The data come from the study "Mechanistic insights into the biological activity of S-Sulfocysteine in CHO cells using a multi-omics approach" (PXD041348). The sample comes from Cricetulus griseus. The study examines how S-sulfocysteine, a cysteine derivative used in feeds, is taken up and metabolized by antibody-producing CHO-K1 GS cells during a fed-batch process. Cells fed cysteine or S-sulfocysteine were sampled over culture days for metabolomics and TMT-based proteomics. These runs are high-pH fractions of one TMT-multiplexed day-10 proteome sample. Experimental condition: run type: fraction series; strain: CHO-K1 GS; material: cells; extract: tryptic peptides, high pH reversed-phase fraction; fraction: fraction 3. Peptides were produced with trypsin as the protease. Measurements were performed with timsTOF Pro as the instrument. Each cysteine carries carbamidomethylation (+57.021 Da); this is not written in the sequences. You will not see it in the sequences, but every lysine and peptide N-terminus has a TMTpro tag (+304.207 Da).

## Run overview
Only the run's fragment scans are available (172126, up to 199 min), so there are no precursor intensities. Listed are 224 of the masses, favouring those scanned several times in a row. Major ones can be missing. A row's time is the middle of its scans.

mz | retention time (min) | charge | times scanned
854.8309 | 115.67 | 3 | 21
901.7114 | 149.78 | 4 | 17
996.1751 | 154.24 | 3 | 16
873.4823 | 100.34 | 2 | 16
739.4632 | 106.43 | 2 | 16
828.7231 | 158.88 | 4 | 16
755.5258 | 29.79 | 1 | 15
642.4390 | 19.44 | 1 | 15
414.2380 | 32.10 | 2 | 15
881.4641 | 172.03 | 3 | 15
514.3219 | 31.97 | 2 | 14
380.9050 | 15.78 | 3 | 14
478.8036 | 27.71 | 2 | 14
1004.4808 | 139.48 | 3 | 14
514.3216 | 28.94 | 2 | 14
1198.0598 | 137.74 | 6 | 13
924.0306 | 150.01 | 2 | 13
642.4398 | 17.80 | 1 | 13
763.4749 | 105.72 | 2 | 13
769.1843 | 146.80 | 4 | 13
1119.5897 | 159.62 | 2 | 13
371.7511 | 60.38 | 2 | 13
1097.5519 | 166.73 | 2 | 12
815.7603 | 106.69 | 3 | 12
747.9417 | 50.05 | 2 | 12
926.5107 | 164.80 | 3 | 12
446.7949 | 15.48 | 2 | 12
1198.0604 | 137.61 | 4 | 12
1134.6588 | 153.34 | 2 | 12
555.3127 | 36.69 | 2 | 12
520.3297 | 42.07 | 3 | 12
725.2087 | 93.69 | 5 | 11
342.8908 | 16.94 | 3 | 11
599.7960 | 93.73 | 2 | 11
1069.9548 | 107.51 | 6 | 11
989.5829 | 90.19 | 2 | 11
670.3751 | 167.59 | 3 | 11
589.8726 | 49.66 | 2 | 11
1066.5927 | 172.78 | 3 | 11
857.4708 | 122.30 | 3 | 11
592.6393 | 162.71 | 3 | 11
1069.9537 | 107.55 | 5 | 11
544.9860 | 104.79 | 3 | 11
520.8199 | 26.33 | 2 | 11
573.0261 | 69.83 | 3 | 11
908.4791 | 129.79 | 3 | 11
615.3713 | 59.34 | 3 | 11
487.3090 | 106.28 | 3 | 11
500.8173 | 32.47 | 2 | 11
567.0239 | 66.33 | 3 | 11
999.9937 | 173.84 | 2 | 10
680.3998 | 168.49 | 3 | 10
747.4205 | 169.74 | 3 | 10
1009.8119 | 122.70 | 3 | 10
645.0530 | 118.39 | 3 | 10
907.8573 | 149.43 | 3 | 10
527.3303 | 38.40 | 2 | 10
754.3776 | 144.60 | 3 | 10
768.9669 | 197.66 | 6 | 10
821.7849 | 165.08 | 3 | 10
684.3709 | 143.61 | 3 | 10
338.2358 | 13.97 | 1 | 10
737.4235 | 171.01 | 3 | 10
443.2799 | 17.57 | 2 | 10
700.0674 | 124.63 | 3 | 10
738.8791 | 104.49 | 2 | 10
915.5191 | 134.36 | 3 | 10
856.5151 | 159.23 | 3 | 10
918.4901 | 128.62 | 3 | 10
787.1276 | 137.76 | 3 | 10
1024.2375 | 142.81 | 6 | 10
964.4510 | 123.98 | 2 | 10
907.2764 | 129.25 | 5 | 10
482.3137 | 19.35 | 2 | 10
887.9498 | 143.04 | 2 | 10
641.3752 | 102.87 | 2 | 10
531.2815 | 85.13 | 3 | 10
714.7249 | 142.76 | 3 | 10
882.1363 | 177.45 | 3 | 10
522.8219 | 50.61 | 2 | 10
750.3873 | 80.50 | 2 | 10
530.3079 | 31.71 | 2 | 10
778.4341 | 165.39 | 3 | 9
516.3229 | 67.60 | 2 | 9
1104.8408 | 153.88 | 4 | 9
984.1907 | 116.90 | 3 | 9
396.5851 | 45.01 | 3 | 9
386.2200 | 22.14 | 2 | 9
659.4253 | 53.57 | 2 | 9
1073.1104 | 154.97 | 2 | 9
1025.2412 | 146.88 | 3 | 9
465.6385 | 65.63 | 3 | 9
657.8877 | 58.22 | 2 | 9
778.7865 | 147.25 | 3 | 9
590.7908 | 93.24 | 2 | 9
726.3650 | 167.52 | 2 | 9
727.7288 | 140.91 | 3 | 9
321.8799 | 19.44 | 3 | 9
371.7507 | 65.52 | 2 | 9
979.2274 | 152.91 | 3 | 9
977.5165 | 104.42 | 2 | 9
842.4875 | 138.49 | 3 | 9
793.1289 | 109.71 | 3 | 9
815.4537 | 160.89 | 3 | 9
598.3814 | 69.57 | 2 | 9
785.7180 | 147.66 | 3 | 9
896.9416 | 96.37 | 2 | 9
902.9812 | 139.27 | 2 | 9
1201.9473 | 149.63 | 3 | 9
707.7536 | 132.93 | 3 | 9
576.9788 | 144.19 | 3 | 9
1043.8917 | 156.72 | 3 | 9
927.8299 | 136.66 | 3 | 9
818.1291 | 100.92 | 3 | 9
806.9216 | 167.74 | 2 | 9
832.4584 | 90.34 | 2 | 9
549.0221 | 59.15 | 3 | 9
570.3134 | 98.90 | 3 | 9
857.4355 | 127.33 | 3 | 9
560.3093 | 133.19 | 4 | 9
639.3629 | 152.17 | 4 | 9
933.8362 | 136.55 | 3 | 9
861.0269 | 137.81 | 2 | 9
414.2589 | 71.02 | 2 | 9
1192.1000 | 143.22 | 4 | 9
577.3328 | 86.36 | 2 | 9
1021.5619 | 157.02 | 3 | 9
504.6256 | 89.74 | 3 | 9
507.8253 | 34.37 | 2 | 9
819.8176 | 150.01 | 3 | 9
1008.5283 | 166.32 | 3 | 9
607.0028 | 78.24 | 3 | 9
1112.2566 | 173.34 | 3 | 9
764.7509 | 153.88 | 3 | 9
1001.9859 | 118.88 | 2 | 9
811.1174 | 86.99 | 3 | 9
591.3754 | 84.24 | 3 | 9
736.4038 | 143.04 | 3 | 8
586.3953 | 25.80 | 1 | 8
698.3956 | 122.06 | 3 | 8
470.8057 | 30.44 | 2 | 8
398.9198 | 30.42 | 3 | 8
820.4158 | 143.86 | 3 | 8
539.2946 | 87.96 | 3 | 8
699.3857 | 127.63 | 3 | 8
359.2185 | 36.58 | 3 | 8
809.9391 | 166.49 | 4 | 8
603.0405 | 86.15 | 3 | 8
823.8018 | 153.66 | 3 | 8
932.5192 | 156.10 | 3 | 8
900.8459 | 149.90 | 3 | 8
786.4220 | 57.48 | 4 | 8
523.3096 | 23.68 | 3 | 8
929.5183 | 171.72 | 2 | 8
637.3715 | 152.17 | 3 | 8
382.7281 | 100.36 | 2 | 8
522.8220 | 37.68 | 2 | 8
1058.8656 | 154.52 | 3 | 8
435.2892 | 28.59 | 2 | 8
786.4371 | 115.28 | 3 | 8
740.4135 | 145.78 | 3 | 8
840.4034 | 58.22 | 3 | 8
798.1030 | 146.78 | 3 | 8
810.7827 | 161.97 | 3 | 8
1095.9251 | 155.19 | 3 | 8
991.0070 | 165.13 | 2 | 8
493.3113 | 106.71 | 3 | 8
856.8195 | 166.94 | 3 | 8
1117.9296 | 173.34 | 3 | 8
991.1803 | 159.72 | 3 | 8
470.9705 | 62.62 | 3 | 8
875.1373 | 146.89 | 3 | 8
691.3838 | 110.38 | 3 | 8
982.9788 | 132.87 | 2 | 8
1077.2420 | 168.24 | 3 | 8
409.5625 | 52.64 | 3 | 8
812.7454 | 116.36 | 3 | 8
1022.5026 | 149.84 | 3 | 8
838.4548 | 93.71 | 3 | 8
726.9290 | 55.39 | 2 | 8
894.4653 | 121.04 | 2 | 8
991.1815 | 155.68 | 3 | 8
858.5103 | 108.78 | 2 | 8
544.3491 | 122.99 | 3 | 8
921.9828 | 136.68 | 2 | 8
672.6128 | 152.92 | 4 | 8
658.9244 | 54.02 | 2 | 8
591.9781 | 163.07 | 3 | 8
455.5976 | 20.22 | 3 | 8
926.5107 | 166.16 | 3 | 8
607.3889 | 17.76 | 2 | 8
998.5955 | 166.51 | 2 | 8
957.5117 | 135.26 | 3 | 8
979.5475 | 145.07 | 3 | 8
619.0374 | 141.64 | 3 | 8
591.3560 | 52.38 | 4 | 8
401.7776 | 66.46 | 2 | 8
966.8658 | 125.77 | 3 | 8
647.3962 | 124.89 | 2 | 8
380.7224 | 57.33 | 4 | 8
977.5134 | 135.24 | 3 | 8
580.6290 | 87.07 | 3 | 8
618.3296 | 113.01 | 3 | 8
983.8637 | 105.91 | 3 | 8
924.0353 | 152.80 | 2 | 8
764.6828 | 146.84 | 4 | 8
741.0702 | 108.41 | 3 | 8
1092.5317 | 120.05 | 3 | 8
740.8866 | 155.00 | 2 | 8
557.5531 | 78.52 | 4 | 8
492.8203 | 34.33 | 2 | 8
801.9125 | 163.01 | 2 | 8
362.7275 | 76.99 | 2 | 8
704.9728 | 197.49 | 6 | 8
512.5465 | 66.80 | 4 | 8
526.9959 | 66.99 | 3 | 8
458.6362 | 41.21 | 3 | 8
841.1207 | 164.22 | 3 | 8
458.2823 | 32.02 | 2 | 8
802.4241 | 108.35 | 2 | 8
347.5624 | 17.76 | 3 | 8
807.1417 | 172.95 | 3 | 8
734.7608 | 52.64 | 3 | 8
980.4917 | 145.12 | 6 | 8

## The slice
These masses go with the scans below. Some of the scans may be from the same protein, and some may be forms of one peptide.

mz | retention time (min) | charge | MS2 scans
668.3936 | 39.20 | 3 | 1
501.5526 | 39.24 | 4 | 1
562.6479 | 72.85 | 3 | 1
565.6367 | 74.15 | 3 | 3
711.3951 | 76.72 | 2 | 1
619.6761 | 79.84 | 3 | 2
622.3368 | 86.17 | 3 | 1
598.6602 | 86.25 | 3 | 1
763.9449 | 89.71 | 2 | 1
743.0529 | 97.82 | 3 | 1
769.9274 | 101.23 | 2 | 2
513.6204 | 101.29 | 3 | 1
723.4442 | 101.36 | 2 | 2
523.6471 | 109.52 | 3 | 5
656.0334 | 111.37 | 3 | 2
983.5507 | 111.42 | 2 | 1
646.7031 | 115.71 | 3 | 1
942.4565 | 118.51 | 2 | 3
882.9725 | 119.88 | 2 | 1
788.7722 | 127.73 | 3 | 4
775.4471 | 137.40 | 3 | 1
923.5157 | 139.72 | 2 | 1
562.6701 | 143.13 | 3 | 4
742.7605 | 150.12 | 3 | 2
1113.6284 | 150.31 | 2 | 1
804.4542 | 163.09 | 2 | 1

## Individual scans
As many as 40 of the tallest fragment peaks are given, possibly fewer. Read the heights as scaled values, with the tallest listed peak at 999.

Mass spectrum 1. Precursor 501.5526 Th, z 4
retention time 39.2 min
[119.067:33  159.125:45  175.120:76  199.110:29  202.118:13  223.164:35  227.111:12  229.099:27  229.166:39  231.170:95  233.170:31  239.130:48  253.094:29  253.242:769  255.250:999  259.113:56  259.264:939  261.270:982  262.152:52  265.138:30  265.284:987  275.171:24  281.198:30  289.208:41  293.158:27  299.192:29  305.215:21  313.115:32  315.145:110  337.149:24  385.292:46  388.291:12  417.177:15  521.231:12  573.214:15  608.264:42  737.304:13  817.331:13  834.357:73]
Peak labels:
mz,ion
175.120,y1
262.152,y2
521.231,y5
608.264,y6
737.304,y7
834.357,y8
417.177,y4-17
817.331,y8-17
305.215,cleaved tag
Best candidate: KKPESSGDSR (0.90)
Protein: Eukaryotic translation initiation factor 3 subunit C (LOC100754077, A0A9J7FLA0)

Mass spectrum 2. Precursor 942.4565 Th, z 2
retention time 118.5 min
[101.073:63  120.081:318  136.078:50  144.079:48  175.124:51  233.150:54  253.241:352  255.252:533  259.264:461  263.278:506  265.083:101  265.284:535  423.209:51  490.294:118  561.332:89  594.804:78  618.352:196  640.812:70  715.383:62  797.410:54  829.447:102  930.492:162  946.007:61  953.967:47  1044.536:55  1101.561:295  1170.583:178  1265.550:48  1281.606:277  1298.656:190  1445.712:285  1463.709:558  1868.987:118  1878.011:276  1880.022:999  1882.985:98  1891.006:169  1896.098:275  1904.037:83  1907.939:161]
Peak labels: nothing assigned
Best candidate: unassigned

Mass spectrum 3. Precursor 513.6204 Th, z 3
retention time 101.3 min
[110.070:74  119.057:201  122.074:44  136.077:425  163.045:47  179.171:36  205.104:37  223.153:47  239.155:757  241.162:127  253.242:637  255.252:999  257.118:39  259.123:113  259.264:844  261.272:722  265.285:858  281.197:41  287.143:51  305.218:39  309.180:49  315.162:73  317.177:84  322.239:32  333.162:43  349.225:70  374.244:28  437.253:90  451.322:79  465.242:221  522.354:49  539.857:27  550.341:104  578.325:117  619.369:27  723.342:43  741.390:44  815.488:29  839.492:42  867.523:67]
Peak labels:
mz,ion
451.322,y1
522.354,y2
465.242,b1
578.325,b2
741.390,b3
136.077,imm Y
Best candidate: CIYFEAK (0.98)
Protein: Ribosome biogenesis protein BRX1 homolog (Brix1, G3HKF6)

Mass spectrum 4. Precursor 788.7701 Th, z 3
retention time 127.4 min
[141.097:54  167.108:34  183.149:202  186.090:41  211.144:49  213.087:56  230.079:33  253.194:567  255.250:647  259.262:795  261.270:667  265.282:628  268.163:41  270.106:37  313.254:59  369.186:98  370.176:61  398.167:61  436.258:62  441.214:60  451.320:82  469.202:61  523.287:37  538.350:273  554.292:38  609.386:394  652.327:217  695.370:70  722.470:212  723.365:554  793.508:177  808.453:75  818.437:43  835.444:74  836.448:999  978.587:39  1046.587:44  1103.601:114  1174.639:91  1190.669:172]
Peak labels:
mz,ion
451.320,y1
538.350,y2
609.386,y3
722.470,y4
793.508,y5
978.587,y8
1190.669,y10
436.258,b1
523.287,b2
652.327,b3
723.365,b4
836.448,b5
1046.587,b7
1103.601,b8
1174.639,b9
818.437,b5-18
695.370,a4
808.453,a5
183.149,internal LP-28
211.144,internal LP
213.087,internal PD
268.163,internal PLG
270.106,internal PDG
398.167,internal PDGGA
469.202,internal PDGGAA
Best candidate: MSEALPLGAPDGGAALASK (0.99)
Protein: Runt-related transcription factor (Runx1, A0A9J7G1P3)

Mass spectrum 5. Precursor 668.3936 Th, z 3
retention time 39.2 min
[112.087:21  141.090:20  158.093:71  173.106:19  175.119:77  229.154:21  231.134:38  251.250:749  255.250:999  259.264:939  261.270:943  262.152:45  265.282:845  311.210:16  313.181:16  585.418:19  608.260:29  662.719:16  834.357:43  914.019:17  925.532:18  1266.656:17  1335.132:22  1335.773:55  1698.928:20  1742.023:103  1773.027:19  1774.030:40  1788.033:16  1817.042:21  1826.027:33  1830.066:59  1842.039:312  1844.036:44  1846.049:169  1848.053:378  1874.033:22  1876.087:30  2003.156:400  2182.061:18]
The same neutral mass as scan 1, in a different charge state and at about the same time. The peaks in common include scan 1's y1, y2, y6 and y8.
Peak labels:
mz,ion
175.119,y1
262.152,y2
608.260,y6
834.357,y8
1266.656,y9
585.418,b2^2+
1742.023,b8
158.093,y1-17
662.719,precursor-17^3+
2003.156,precursor
112.087,imm R-17
Best candidate: KKPESSGDSR (0.90)
Protein: Eukaryotic translation initiation factor 3 subunit C (LOC100754077, A0A9J7FLA0)

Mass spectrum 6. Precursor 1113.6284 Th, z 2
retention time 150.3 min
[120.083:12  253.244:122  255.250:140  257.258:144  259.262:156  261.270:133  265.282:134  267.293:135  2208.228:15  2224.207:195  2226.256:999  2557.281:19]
Peak labels:
mz,ion
2226.256,precursor
Best candidate: TPAGLQVLNDYLADK (0.60)
Protein: Elongation factor 1-beta (Eef1b2, A0A3L7IBK4), if the peptide is right

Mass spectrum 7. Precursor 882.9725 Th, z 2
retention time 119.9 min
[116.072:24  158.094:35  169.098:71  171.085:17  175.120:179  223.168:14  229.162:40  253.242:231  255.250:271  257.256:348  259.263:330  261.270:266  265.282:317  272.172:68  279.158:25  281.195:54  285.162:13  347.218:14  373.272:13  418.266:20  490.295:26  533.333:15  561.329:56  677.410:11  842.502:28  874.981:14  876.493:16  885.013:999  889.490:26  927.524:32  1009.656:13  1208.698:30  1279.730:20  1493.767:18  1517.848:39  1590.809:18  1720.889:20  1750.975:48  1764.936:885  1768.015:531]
Peak labels:
mz,ion
175.120,y1
272.172,y2
677.410,b4
889.490,b6
1493.767,b12
1590.809,b13
158.094,y1-17
1764.936,precursor
Best candidate: LSTAPDLTAFGDPR (0.65)
Protein: Runt-related transcription factor (Runx1, A0A9J7G1P3), if the peptide is right

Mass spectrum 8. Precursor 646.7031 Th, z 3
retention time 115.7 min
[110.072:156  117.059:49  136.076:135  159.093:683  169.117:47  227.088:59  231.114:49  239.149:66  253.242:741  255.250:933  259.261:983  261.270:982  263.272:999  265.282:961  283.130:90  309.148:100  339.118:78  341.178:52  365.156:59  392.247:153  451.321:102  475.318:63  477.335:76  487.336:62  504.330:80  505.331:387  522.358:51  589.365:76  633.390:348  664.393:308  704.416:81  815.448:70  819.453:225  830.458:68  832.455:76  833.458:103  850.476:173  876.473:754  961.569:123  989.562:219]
Peak labels:
mz,ion
451.321,y1
664.393,y4
850.476,y5
392.247,b1
505.331,b2
633.390,b3
819.453,b5
876.473,b6
989.562,b7
589.365,y3-18
477.335,a2
961.569,a7
159.093,imm W
Best candidate: SIQADGLVWGSS[Dehydrated]K (0.45); alternatively SIQADGLVWGS[Dehydrated]SK (0.45)
The fragments leave the site open.
Protein: Elongation factor 1-beta (Eef1b2, A0A3L7IBK4)

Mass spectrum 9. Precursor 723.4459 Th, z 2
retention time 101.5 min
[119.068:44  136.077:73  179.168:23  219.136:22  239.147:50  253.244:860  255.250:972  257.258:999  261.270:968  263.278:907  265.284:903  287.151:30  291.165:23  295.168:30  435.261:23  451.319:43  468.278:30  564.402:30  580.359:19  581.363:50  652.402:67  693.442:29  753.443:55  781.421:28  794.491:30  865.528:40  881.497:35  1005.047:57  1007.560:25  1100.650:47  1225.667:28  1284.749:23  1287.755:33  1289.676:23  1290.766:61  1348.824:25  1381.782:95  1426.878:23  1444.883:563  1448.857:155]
Peak labels:
mz,ion
451.319,y1
580.359,y2
693.442,y3
794.491,y4
865.528,y5
468.278,b1
581.363,b2
652.402,b3
753.443,b4
136.077,imm Y
Best candidate: YLATIEK (0.75); alternatively YIATIEK (0.15)
Mass alone cannot separate the I and L versions.
Protein: Nuclear pore complex protein Nup50 (Nup50, A0A3L7IAH2)

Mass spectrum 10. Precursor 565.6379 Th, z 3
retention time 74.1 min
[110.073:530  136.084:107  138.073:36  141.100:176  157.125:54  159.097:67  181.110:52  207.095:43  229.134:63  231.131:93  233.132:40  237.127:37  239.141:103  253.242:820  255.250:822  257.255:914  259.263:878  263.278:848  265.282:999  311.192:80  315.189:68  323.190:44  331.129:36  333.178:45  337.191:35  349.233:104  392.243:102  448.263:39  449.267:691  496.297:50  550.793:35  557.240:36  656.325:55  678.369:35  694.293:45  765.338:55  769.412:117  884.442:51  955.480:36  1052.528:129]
Peak labels:
mz,ion
496.297,y4
656.325,y5
769.412,y6
884.442,y7
955.480,y8
1052.528,y9
392.243,b1
449.267,b2
557.240,internal PADLC
694.293,internal PADLCH
110.073,imm H
Best candidate: SGPPPADLCHALR (0.99)
Protein: Elongation factor 1-beta (Eef1b2, A0A3L7IBK4)

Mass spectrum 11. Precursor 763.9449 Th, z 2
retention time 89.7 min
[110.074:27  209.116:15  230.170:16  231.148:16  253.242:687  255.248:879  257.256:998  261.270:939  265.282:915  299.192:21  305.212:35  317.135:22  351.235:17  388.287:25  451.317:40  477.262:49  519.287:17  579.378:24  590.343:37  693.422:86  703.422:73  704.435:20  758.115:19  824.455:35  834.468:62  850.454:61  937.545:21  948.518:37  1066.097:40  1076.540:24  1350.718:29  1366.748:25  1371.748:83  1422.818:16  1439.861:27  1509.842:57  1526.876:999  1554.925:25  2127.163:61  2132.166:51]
Peak labels:
mz,ion
451.317,y1
579.378,y2
693.422,y3
824.455,y4
937.545,y5
477.262,b2
590.343,b3
703.422,b4
834.468,b5
948.518,b6
1526.876,precursor
305.212,cleaved tag
Best candidate: GDILMNQK (0.90)
Protein: Protein O-mannosyl-transferase TMTC3 (Tmtc3, A0A9J7F5M0)

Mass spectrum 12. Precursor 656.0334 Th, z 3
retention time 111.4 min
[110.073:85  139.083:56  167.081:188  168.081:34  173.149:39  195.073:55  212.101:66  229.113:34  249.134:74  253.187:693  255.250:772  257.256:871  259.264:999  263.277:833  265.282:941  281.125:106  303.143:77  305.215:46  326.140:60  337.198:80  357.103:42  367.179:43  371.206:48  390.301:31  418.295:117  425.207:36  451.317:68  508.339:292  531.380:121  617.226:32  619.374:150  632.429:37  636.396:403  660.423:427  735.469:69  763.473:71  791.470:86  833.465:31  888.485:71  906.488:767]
Peak labels:
mz,ion
451.317,y1
508.339,y2
636.396,y3
735.469,y4
418.295,b1
531.380,b2
660.423,b3
791.470,b4
906.488,b5
619.374,y3-17
888.485,b5-18
390.301,a1
632.429,a3
305.215,cleaved tag
Best candidate: ILEMDPNNVQGK (0.99)
Protein: Protein O-mannosyl-transferase TMTC3 (Tmtc3, A0A9J7F5M0)

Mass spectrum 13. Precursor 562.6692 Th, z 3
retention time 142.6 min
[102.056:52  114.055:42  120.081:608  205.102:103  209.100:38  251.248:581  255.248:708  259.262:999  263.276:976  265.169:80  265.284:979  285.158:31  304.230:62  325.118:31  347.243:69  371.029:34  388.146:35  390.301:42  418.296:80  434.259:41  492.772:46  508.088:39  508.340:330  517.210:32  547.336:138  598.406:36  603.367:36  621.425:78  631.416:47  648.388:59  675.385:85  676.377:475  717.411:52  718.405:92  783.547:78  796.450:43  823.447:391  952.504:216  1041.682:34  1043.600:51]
Peak labels:
mz,ion
508.340,y2
621.425,y3
418.296,b1
547.336,b2
676.377,b3
823.447,b4
952.504,b5
390.301,a1
648.388,a3
102.056,imm E
120.081,imm F
Best candidate: LEEFELLGK (0.99)
Protein: Eukaryotic translation initiation factor 3 subunit C (LOC100754077, A0A9J7FLA0)

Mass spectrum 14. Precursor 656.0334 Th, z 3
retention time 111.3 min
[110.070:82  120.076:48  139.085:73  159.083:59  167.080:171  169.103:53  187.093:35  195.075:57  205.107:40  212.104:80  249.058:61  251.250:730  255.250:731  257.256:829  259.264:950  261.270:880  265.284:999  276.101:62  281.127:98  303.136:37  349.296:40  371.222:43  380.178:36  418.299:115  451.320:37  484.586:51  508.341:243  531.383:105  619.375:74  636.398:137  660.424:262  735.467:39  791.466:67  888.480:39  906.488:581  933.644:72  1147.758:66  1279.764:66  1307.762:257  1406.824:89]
Same precursor as scan 12 and at about the same time. The peaks in common include that scan's b2, b3, b4, b5, y1, y2, y3 and y4.
Peak labels:
mz,ion
451.320,y1
508.341,y2
636.398,y3
735.467,y4
418.299,b1
531.383,b2
660.424,b3
791.466,b4
906.488,b5
619.375,y3-17
888.480,b5-18
Best candidate: ILEMDPNNVQGK (0.99)
Protein: Protein O-mannosyl-transferase TMTC3 (Tmtc3, A0A9J7F5M0)

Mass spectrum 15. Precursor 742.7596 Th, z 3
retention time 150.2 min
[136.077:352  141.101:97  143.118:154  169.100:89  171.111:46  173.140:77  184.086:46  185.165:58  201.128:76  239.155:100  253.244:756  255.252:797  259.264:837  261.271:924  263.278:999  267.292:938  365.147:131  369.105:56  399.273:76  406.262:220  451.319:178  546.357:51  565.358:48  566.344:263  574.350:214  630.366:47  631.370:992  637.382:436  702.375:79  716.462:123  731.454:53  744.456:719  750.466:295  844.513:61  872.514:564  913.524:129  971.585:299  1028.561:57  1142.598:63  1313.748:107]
Peak labels:
mz,ion
451.319,y1
566.344,y2
637.382,y3
750.466,y4
913.524,y5
1028.561,y6
1142.598,y7
406.262,b1
574.350,b3
631.370,b4
744.456,b5
872.514,b6
971.585,b7
1313.748,b10
546.357,a3
716.462,a5
844.513,a6
143.118,internal GL-28
171.111,internal GL
136.077,imm Y
Best candidate: TPAGLQVLNDYLADK (0.99)
Protein: Elongation factor 1-beta (Eef1b2, A0A3L7IBK4)

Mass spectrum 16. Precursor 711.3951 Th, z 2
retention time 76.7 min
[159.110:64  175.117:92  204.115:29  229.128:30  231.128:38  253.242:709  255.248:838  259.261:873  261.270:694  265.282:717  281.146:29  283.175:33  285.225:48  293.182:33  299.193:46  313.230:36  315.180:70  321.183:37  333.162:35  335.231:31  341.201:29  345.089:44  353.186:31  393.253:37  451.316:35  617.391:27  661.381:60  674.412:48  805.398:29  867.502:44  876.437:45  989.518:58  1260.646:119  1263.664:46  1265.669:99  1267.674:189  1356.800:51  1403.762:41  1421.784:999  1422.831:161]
Peak labels:
mz,ion
175.117,y1
805.398,y7
876.437,y8
989.518,y9
617.391,b3
674.412,b4
1421.784,precursor
Best candidate: QLAGLNCSVR (0.90)
Protein: Nuclear pore complex protein Nup50 (Nup50, A0A3L7IAH2)

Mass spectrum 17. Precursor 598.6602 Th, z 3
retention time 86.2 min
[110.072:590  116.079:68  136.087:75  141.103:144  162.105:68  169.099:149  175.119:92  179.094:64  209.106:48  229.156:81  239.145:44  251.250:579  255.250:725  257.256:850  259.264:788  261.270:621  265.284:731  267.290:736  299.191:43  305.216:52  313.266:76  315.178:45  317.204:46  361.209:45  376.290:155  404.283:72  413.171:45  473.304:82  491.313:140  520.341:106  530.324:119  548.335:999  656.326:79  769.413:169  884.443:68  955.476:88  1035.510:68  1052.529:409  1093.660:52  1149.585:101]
Against scan 10, this peptide measures about 99.07 Da heavier. Recurring here: that scan's y5, y6, y7, y8 and y9. Shifted by that mass: scan 10's b1 to 491.313 (b2 here), b2 to 548.335 (b3 here).
Peak labels:
mz,ion
175.119,y1
656.326,y5
769.413,y6
884.443,y7
955.476,y8
1052.529,y9
1149.585,y10
404.283,b1
491.313,b2
548.335,b3
1035.510,y9-17
473.304,b2-18
530.324,b3-18
376.290,a1
520.341,a3
110.072,imm H
305.216,cleaved tag
Best candidate: VSGPPPADLCHALR (0.99)
Protein: Elongation factor 1-beta (Eef1b2, A0A3L7IBK4)

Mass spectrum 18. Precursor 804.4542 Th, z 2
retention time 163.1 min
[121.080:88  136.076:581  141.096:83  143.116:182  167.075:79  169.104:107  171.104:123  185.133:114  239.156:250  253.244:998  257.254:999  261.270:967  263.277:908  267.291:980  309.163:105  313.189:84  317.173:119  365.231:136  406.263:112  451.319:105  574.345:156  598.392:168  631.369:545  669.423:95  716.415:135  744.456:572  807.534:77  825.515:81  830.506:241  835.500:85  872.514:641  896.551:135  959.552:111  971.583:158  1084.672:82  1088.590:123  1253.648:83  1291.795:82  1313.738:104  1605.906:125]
Compared with scan 15, this peptide measures about 618.36 Da lighter. The peaks in common include that scan's b1, b3, b4, b5, b6, b7 and b10.
Peak labels:
mz,ion
406.263,b1
574.345,b3
631.369,b4
744.456,b5
872.514,b6
971.583,b7
1084.672,b8
1313.738,b10
136.076,imm Y
Best candidate: TPAGLQVLNDYL (0.99)
Protein: Elongation factor 1-beta (Eef1b2, A0A3L7IBK4)

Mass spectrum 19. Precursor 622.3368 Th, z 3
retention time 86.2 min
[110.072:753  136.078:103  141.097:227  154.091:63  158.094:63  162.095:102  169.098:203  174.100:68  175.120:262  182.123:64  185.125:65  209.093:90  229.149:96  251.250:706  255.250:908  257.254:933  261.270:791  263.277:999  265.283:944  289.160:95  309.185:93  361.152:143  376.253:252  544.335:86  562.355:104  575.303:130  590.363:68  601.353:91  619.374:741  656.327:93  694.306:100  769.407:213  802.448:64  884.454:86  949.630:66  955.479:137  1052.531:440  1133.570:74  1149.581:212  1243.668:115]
Relative to scan 17, this peptide measures about 71.03 Da heavier. The peaks in common include that scan's y1, y5, y6, y7, y8, y9 and y10. Shifted by that mass: that scan's b2 to 562.355 (b3 here), b3 to 619.374 (b4 here).
Peak labels:
mz,ion
175.120,y1
656.327,y5
769.407,y6
884.454,y7
955.479,y8
1052.531,y9
1149.581,y10
575.303,y10^2+
376.253,b1
562.355,b3
619.374,b4
158.094,y1-17
544.335,b3-18
601.353,b4-18
110.072,imm H
Best candidate: AVSGPPPADLCHALR (0.99)
Protein: Elongation factor 1-beta (Eef1b2, A0A3L7IBK4)

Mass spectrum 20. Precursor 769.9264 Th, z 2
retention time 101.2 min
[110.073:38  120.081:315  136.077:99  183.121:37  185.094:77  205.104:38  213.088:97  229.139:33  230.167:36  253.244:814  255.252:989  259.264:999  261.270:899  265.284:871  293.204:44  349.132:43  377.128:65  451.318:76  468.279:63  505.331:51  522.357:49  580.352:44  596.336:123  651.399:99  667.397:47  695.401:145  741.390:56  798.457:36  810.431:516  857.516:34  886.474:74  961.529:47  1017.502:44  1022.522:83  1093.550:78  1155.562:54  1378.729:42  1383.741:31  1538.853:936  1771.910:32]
The same neutral mass as scan 3, at another charge and at about the same time. Recurring here: scan 3's b3, y1 and y2.
Peak labels:
mz,ion
451.318,y1
522.357,y2
651.399,y3
961.529,y5
741.390,b3
1017.502,b5
505.331,y2-17
1538.853,precursor
120.081,imm F
136.077,imm Y
Best candidate: CIYFEAK (0.90)
Protein: Ribosome biogenesis protein BRX1 homolog (Brix1, G3HKF6)

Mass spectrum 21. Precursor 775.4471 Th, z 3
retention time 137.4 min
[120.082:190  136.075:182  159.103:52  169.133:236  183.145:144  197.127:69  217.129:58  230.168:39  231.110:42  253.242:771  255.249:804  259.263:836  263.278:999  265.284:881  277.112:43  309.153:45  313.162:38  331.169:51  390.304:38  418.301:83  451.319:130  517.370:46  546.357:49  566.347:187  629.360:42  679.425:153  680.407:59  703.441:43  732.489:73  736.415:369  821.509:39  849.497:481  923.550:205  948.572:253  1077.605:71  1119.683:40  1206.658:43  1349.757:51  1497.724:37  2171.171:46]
Peak labels:
mz,ion
451.319,y1
566.347,y2
679.425,y3
923.550,y5
1119.683,y7
418.301,b1
736.415,b5
849.497,b6
948.572,b7
1077.605,b8
390.304,a1
821.509,a6
120.082,imm F
Best candidate: ISSSGIVEQPVFPIDK (0.99)
Protein: Protein O-mannosyl-transferase TMTC3 (Tmtc3, A0A9J7F5M0)

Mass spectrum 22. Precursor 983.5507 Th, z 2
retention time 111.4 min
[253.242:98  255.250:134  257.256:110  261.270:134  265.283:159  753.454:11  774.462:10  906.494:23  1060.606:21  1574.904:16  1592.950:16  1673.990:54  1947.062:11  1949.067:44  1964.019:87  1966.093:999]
Peak labels:
mz,ion
1060.606,y7
906.494,b5
1966.093,precursor
Best candidate: ILEMDPNNVQGK (0.60)
Protein: Protein O-mannosyl-transferase TMTC3 (Tmtc3, A0A9J7F5M0), if the peptide is right

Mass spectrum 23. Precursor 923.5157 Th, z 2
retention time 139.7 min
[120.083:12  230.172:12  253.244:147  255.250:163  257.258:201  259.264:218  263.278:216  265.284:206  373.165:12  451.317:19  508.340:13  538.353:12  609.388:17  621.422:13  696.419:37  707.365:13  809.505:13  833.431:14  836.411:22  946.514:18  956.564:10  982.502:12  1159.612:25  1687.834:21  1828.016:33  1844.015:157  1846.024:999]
Relative to scan 13, the neutral mass is about 160.03 Da heavier. The peaks in common include scan 13's y2 and y3. Moved by the same mass: scan 13's b2 to 707.365 (b3 here), b3 to 836.411 (b4 here).
Peak labels:
mz,ion
451.317,y1
508.340,y2
621.422,y3
707.365,b3
836.411,b4
1846.024,precursor
Best candidate: CLEEFELLGK (0.90)
Protein: Eukaryotic translation initiation factor 3 subunit C (LOC100754077, A0A9J7FLA0)
Probably mixed in: LGEDNINVVEGNEQFISASK/3 at m/z 924.49, with y2 538.353, y3 609.388, y4 696.419, y5 809.505, b5 833.431, b6 946.514, y6 956.564, b13 1687.834

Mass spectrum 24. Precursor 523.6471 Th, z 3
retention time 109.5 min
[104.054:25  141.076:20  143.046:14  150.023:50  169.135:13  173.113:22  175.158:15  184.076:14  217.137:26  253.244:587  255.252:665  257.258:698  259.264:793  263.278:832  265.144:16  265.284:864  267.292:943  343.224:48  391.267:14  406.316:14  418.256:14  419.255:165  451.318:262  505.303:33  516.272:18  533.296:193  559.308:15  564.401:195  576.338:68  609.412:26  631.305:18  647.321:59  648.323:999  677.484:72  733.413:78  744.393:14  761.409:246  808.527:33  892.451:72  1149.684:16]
Peak labels:
mz,ion
451.318,y1
564.401,y2
677.484,y3
892.451,b5
Best candidate: QALDCLLK (0.70)
Protein: glyceraldehyde-3-phosphate dehydrogenase (phosphorylating) (I79_011640, G3HLP8), if the peptide is right

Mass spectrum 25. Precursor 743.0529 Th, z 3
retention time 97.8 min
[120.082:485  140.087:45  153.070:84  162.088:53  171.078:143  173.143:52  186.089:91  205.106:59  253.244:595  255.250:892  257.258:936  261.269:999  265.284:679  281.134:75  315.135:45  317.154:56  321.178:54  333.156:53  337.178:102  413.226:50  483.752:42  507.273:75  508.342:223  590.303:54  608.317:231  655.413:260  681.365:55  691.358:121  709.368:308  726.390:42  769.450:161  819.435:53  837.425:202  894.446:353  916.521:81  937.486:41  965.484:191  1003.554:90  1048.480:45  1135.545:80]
Peak labels:
mz,ion
508.342,y2
655.413,y3
769.450,y4
916.521,y5
1003.554,y6
507.273,b2
608.317,b3
709.368,b4
837.425,b5
894.446,b6
965.484,b7
590.303,b3-18
691.358,b4-18
1135.545,b9-18
937.486,a7
120.082,imm F
Best candidate: SDTTQGATSASFNFGK (0.99)
Protein: Nuclear pore complex protein Nup50 (Nup50, A0A3L7IAH2)

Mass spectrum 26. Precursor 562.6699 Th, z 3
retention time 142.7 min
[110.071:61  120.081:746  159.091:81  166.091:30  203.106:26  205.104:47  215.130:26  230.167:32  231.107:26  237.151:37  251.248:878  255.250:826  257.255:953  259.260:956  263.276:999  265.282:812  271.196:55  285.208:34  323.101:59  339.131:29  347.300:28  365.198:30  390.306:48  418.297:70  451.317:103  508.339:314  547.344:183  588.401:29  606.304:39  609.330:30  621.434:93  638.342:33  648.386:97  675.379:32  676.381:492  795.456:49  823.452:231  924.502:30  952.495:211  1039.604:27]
The same precursor as scan 13 and at about the same time. The peaks in common include scan 13's b1, b2, b3, b4, b5, y2 and y3.
Peak labels:
mz,ion
451.317,y1
508.339,y2
621.434,y3
418.297,b1
547.344,b2
676.381,b3
823.452,b4
952.495,b5
390.306,a1
648.386,a3
795.456,a4
924.502,a5
120.081,imm F
Best candidate: LEEFELLGK (0.99)
Protein: Eukaryotic translation initiation factor 3 subunit C (LOC100754077, A0A9J7FLA0)

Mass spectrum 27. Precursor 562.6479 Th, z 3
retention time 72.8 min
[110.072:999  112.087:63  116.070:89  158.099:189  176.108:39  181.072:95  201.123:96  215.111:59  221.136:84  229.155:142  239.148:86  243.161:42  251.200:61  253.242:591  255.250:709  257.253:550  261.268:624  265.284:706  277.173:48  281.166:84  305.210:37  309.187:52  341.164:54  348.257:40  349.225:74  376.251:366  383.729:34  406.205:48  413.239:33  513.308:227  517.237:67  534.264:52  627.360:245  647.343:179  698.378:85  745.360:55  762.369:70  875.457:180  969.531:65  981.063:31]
Peak labels:
mz,ion
406.205,y4
534.264,y5
647.343,y6
762.369,y7
875.457,y8
376.251,b1
513.308,b2
627.360,b3
698.378,b4
215.111,y2-17
517.237,y5-17
745.360,y7-17
348.257,a1
413.239,internal ALLD
110.072,imm H
112.087,imm R-17
Best candidate: AHNALLDIQSSGR (0.99)
Protein: Eukaryotic translation initiation factor 3 subunit C (LOC100754077, A0A9J7FLA0)

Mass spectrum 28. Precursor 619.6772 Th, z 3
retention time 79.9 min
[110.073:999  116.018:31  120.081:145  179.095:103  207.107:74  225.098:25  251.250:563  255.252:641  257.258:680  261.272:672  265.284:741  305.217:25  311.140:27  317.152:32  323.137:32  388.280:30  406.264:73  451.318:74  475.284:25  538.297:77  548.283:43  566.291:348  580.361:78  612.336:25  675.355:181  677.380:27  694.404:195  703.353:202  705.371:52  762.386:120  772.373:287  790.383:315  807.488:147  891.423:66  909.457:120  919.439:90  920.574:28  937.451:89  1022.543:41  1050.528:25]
Peak labels:
mz,ion
451.318,y1
580.361,y2
694.404,y3
807.488,y4
920.574,y5
406.264,b1
566.291,b2
703.353,b3
790.383,b4
937.451,b5
1050.528,b6
677.380,y3-17
548.283,b2-18
772.373,b4-18
919.439,b5-18
538.297,a2
675.355,a3
762.386,a4
909.457,a5
1022.543,a6
225.098,internal HS
110.073,imm H
120.081,imm F
Best candidate: TCHSFIINEK (0.99)
Protein: Eukaryotic translation initiation factor 3 subunit C (LOC100754077, A0A9J7FLA0)

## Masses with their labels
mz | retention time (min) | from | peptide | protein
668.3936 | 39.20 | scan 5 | KKPESSGDSR | Eukaryotic translation initiation factor 3 subunit C (A0A9J7FLA0)
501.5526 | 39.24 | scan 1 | KKPESSGDSR | Eukaryotic translation initiation factor 3 subunit C (A0A9J7FLA0)
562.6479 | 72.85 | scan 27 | AHNALLDIQSSGR | Eukaryotic translation initiation factor 3 subunit C (A0A9J7FLA0)
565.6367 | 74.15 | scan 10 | SGPPPADLCHALR | Eef1b2
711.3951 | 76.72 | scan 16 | QLAGLNCSVR | Nup50
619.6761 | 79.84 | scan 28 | TCHSFIINEK | Eukaryotic translation initiation factor 3 subunit C (A0A9J7FLA0)
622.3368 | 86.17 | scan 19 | AVSGPPPADLCHALR | Eef1b2
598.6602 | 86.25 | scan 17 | VSGPPPADLCHALR | Eef1b2
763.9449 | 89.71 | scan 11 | GDILMNQK | Tmtc3
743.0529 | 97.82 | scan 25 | SDTTQGATSASFNFGK | Nup50
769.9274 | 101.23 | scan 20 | CIYFEAK | Brix1
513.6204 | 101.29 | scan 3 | CIYFEAK | Brix1
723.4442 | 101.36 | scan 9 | YLATIEK (I or L uncertain) | Nup50
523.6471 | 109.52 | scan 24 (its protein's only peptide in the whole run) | QALDCLLK (uncertain) | glyceraldehyde-3-phosphate dehydrogenase (phosphorylating) (G3HLP8), if the peptide is right (rests on one peptide)
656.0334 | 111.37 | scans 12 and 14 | ILEMDPNNVQGK | Tmtc3
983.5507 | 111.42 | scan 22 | ILEMDPNNVQGK (uncertain) | Tmtc3, if the peptide is right
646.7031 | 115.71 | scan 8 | SIQADGLVWGSS[Dehydrated]K (site uncertain) | Eef1b2
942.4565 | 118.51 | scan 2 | unknown | -
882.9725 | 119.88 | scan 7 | LSTAPDLTAFGDPR (uncertain) | Runx1, if the peptide is right
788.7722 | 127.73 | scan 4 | MSEALPLGAPDGGAALASK | Runx1
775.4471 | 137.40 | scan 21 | ISSSGIVEQPVFPIDK | Tmtc3
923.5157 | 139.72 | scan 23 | CLEEFELLGK | Eukaryotic translation initiation factor 3 subunit C (A0A9J7FLA0)
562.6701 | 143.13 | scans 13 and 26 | LEEFELLGK | Eukaryotic translation initiation factor 3 subunit C (A0A9J7FLA0)
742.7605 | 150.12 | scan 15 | TPAGLQVLNDYLADK | Eef1b2
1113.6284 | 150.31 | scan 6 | TPAGLQVLNDYLADK (uncertain) | Eef1b2, if the peptide is right
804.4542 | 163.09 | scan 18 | TPAGLQVLNDYL | Eef1b2

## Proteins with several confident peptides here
- Scans 1, 5, 13, 23, 26, 27 and 28: 5 peptides of Eukaryotic translation initiation factor 3 subunit C (LOC100754077, A0A9J7FLA0). These scans cover residues 79-88, 199-208, 632-644 and 754-763 of its 916 residues.
- Scans 8, 10, 15, 17, 18 and 19: 6 peptides of Elongation factor 1-beta (Eef1b2, A0A3L7IBK4). These scans cover residues 8-22, 40-54 and 164-176 of its 225 residues. Scan 6 may belong here too.
- Scans 9, 16 and 25: 3 peptides of Nuclear pore complex protein Nup50 (Nup50, A0A3L7IAH2). These scans cover residues 160-169, 194-200 and 259-274 of its 469 residues.
- Scans 11, 12, 14 and 21: 3 peptides of Protein O-mannosyl-transferase TMTC3 (Tmtc3, A0A9J7F5M0). These scans cover residues 752-759, 772-783 and 827-842 of its 925 residues. Scan 22 may belong here too.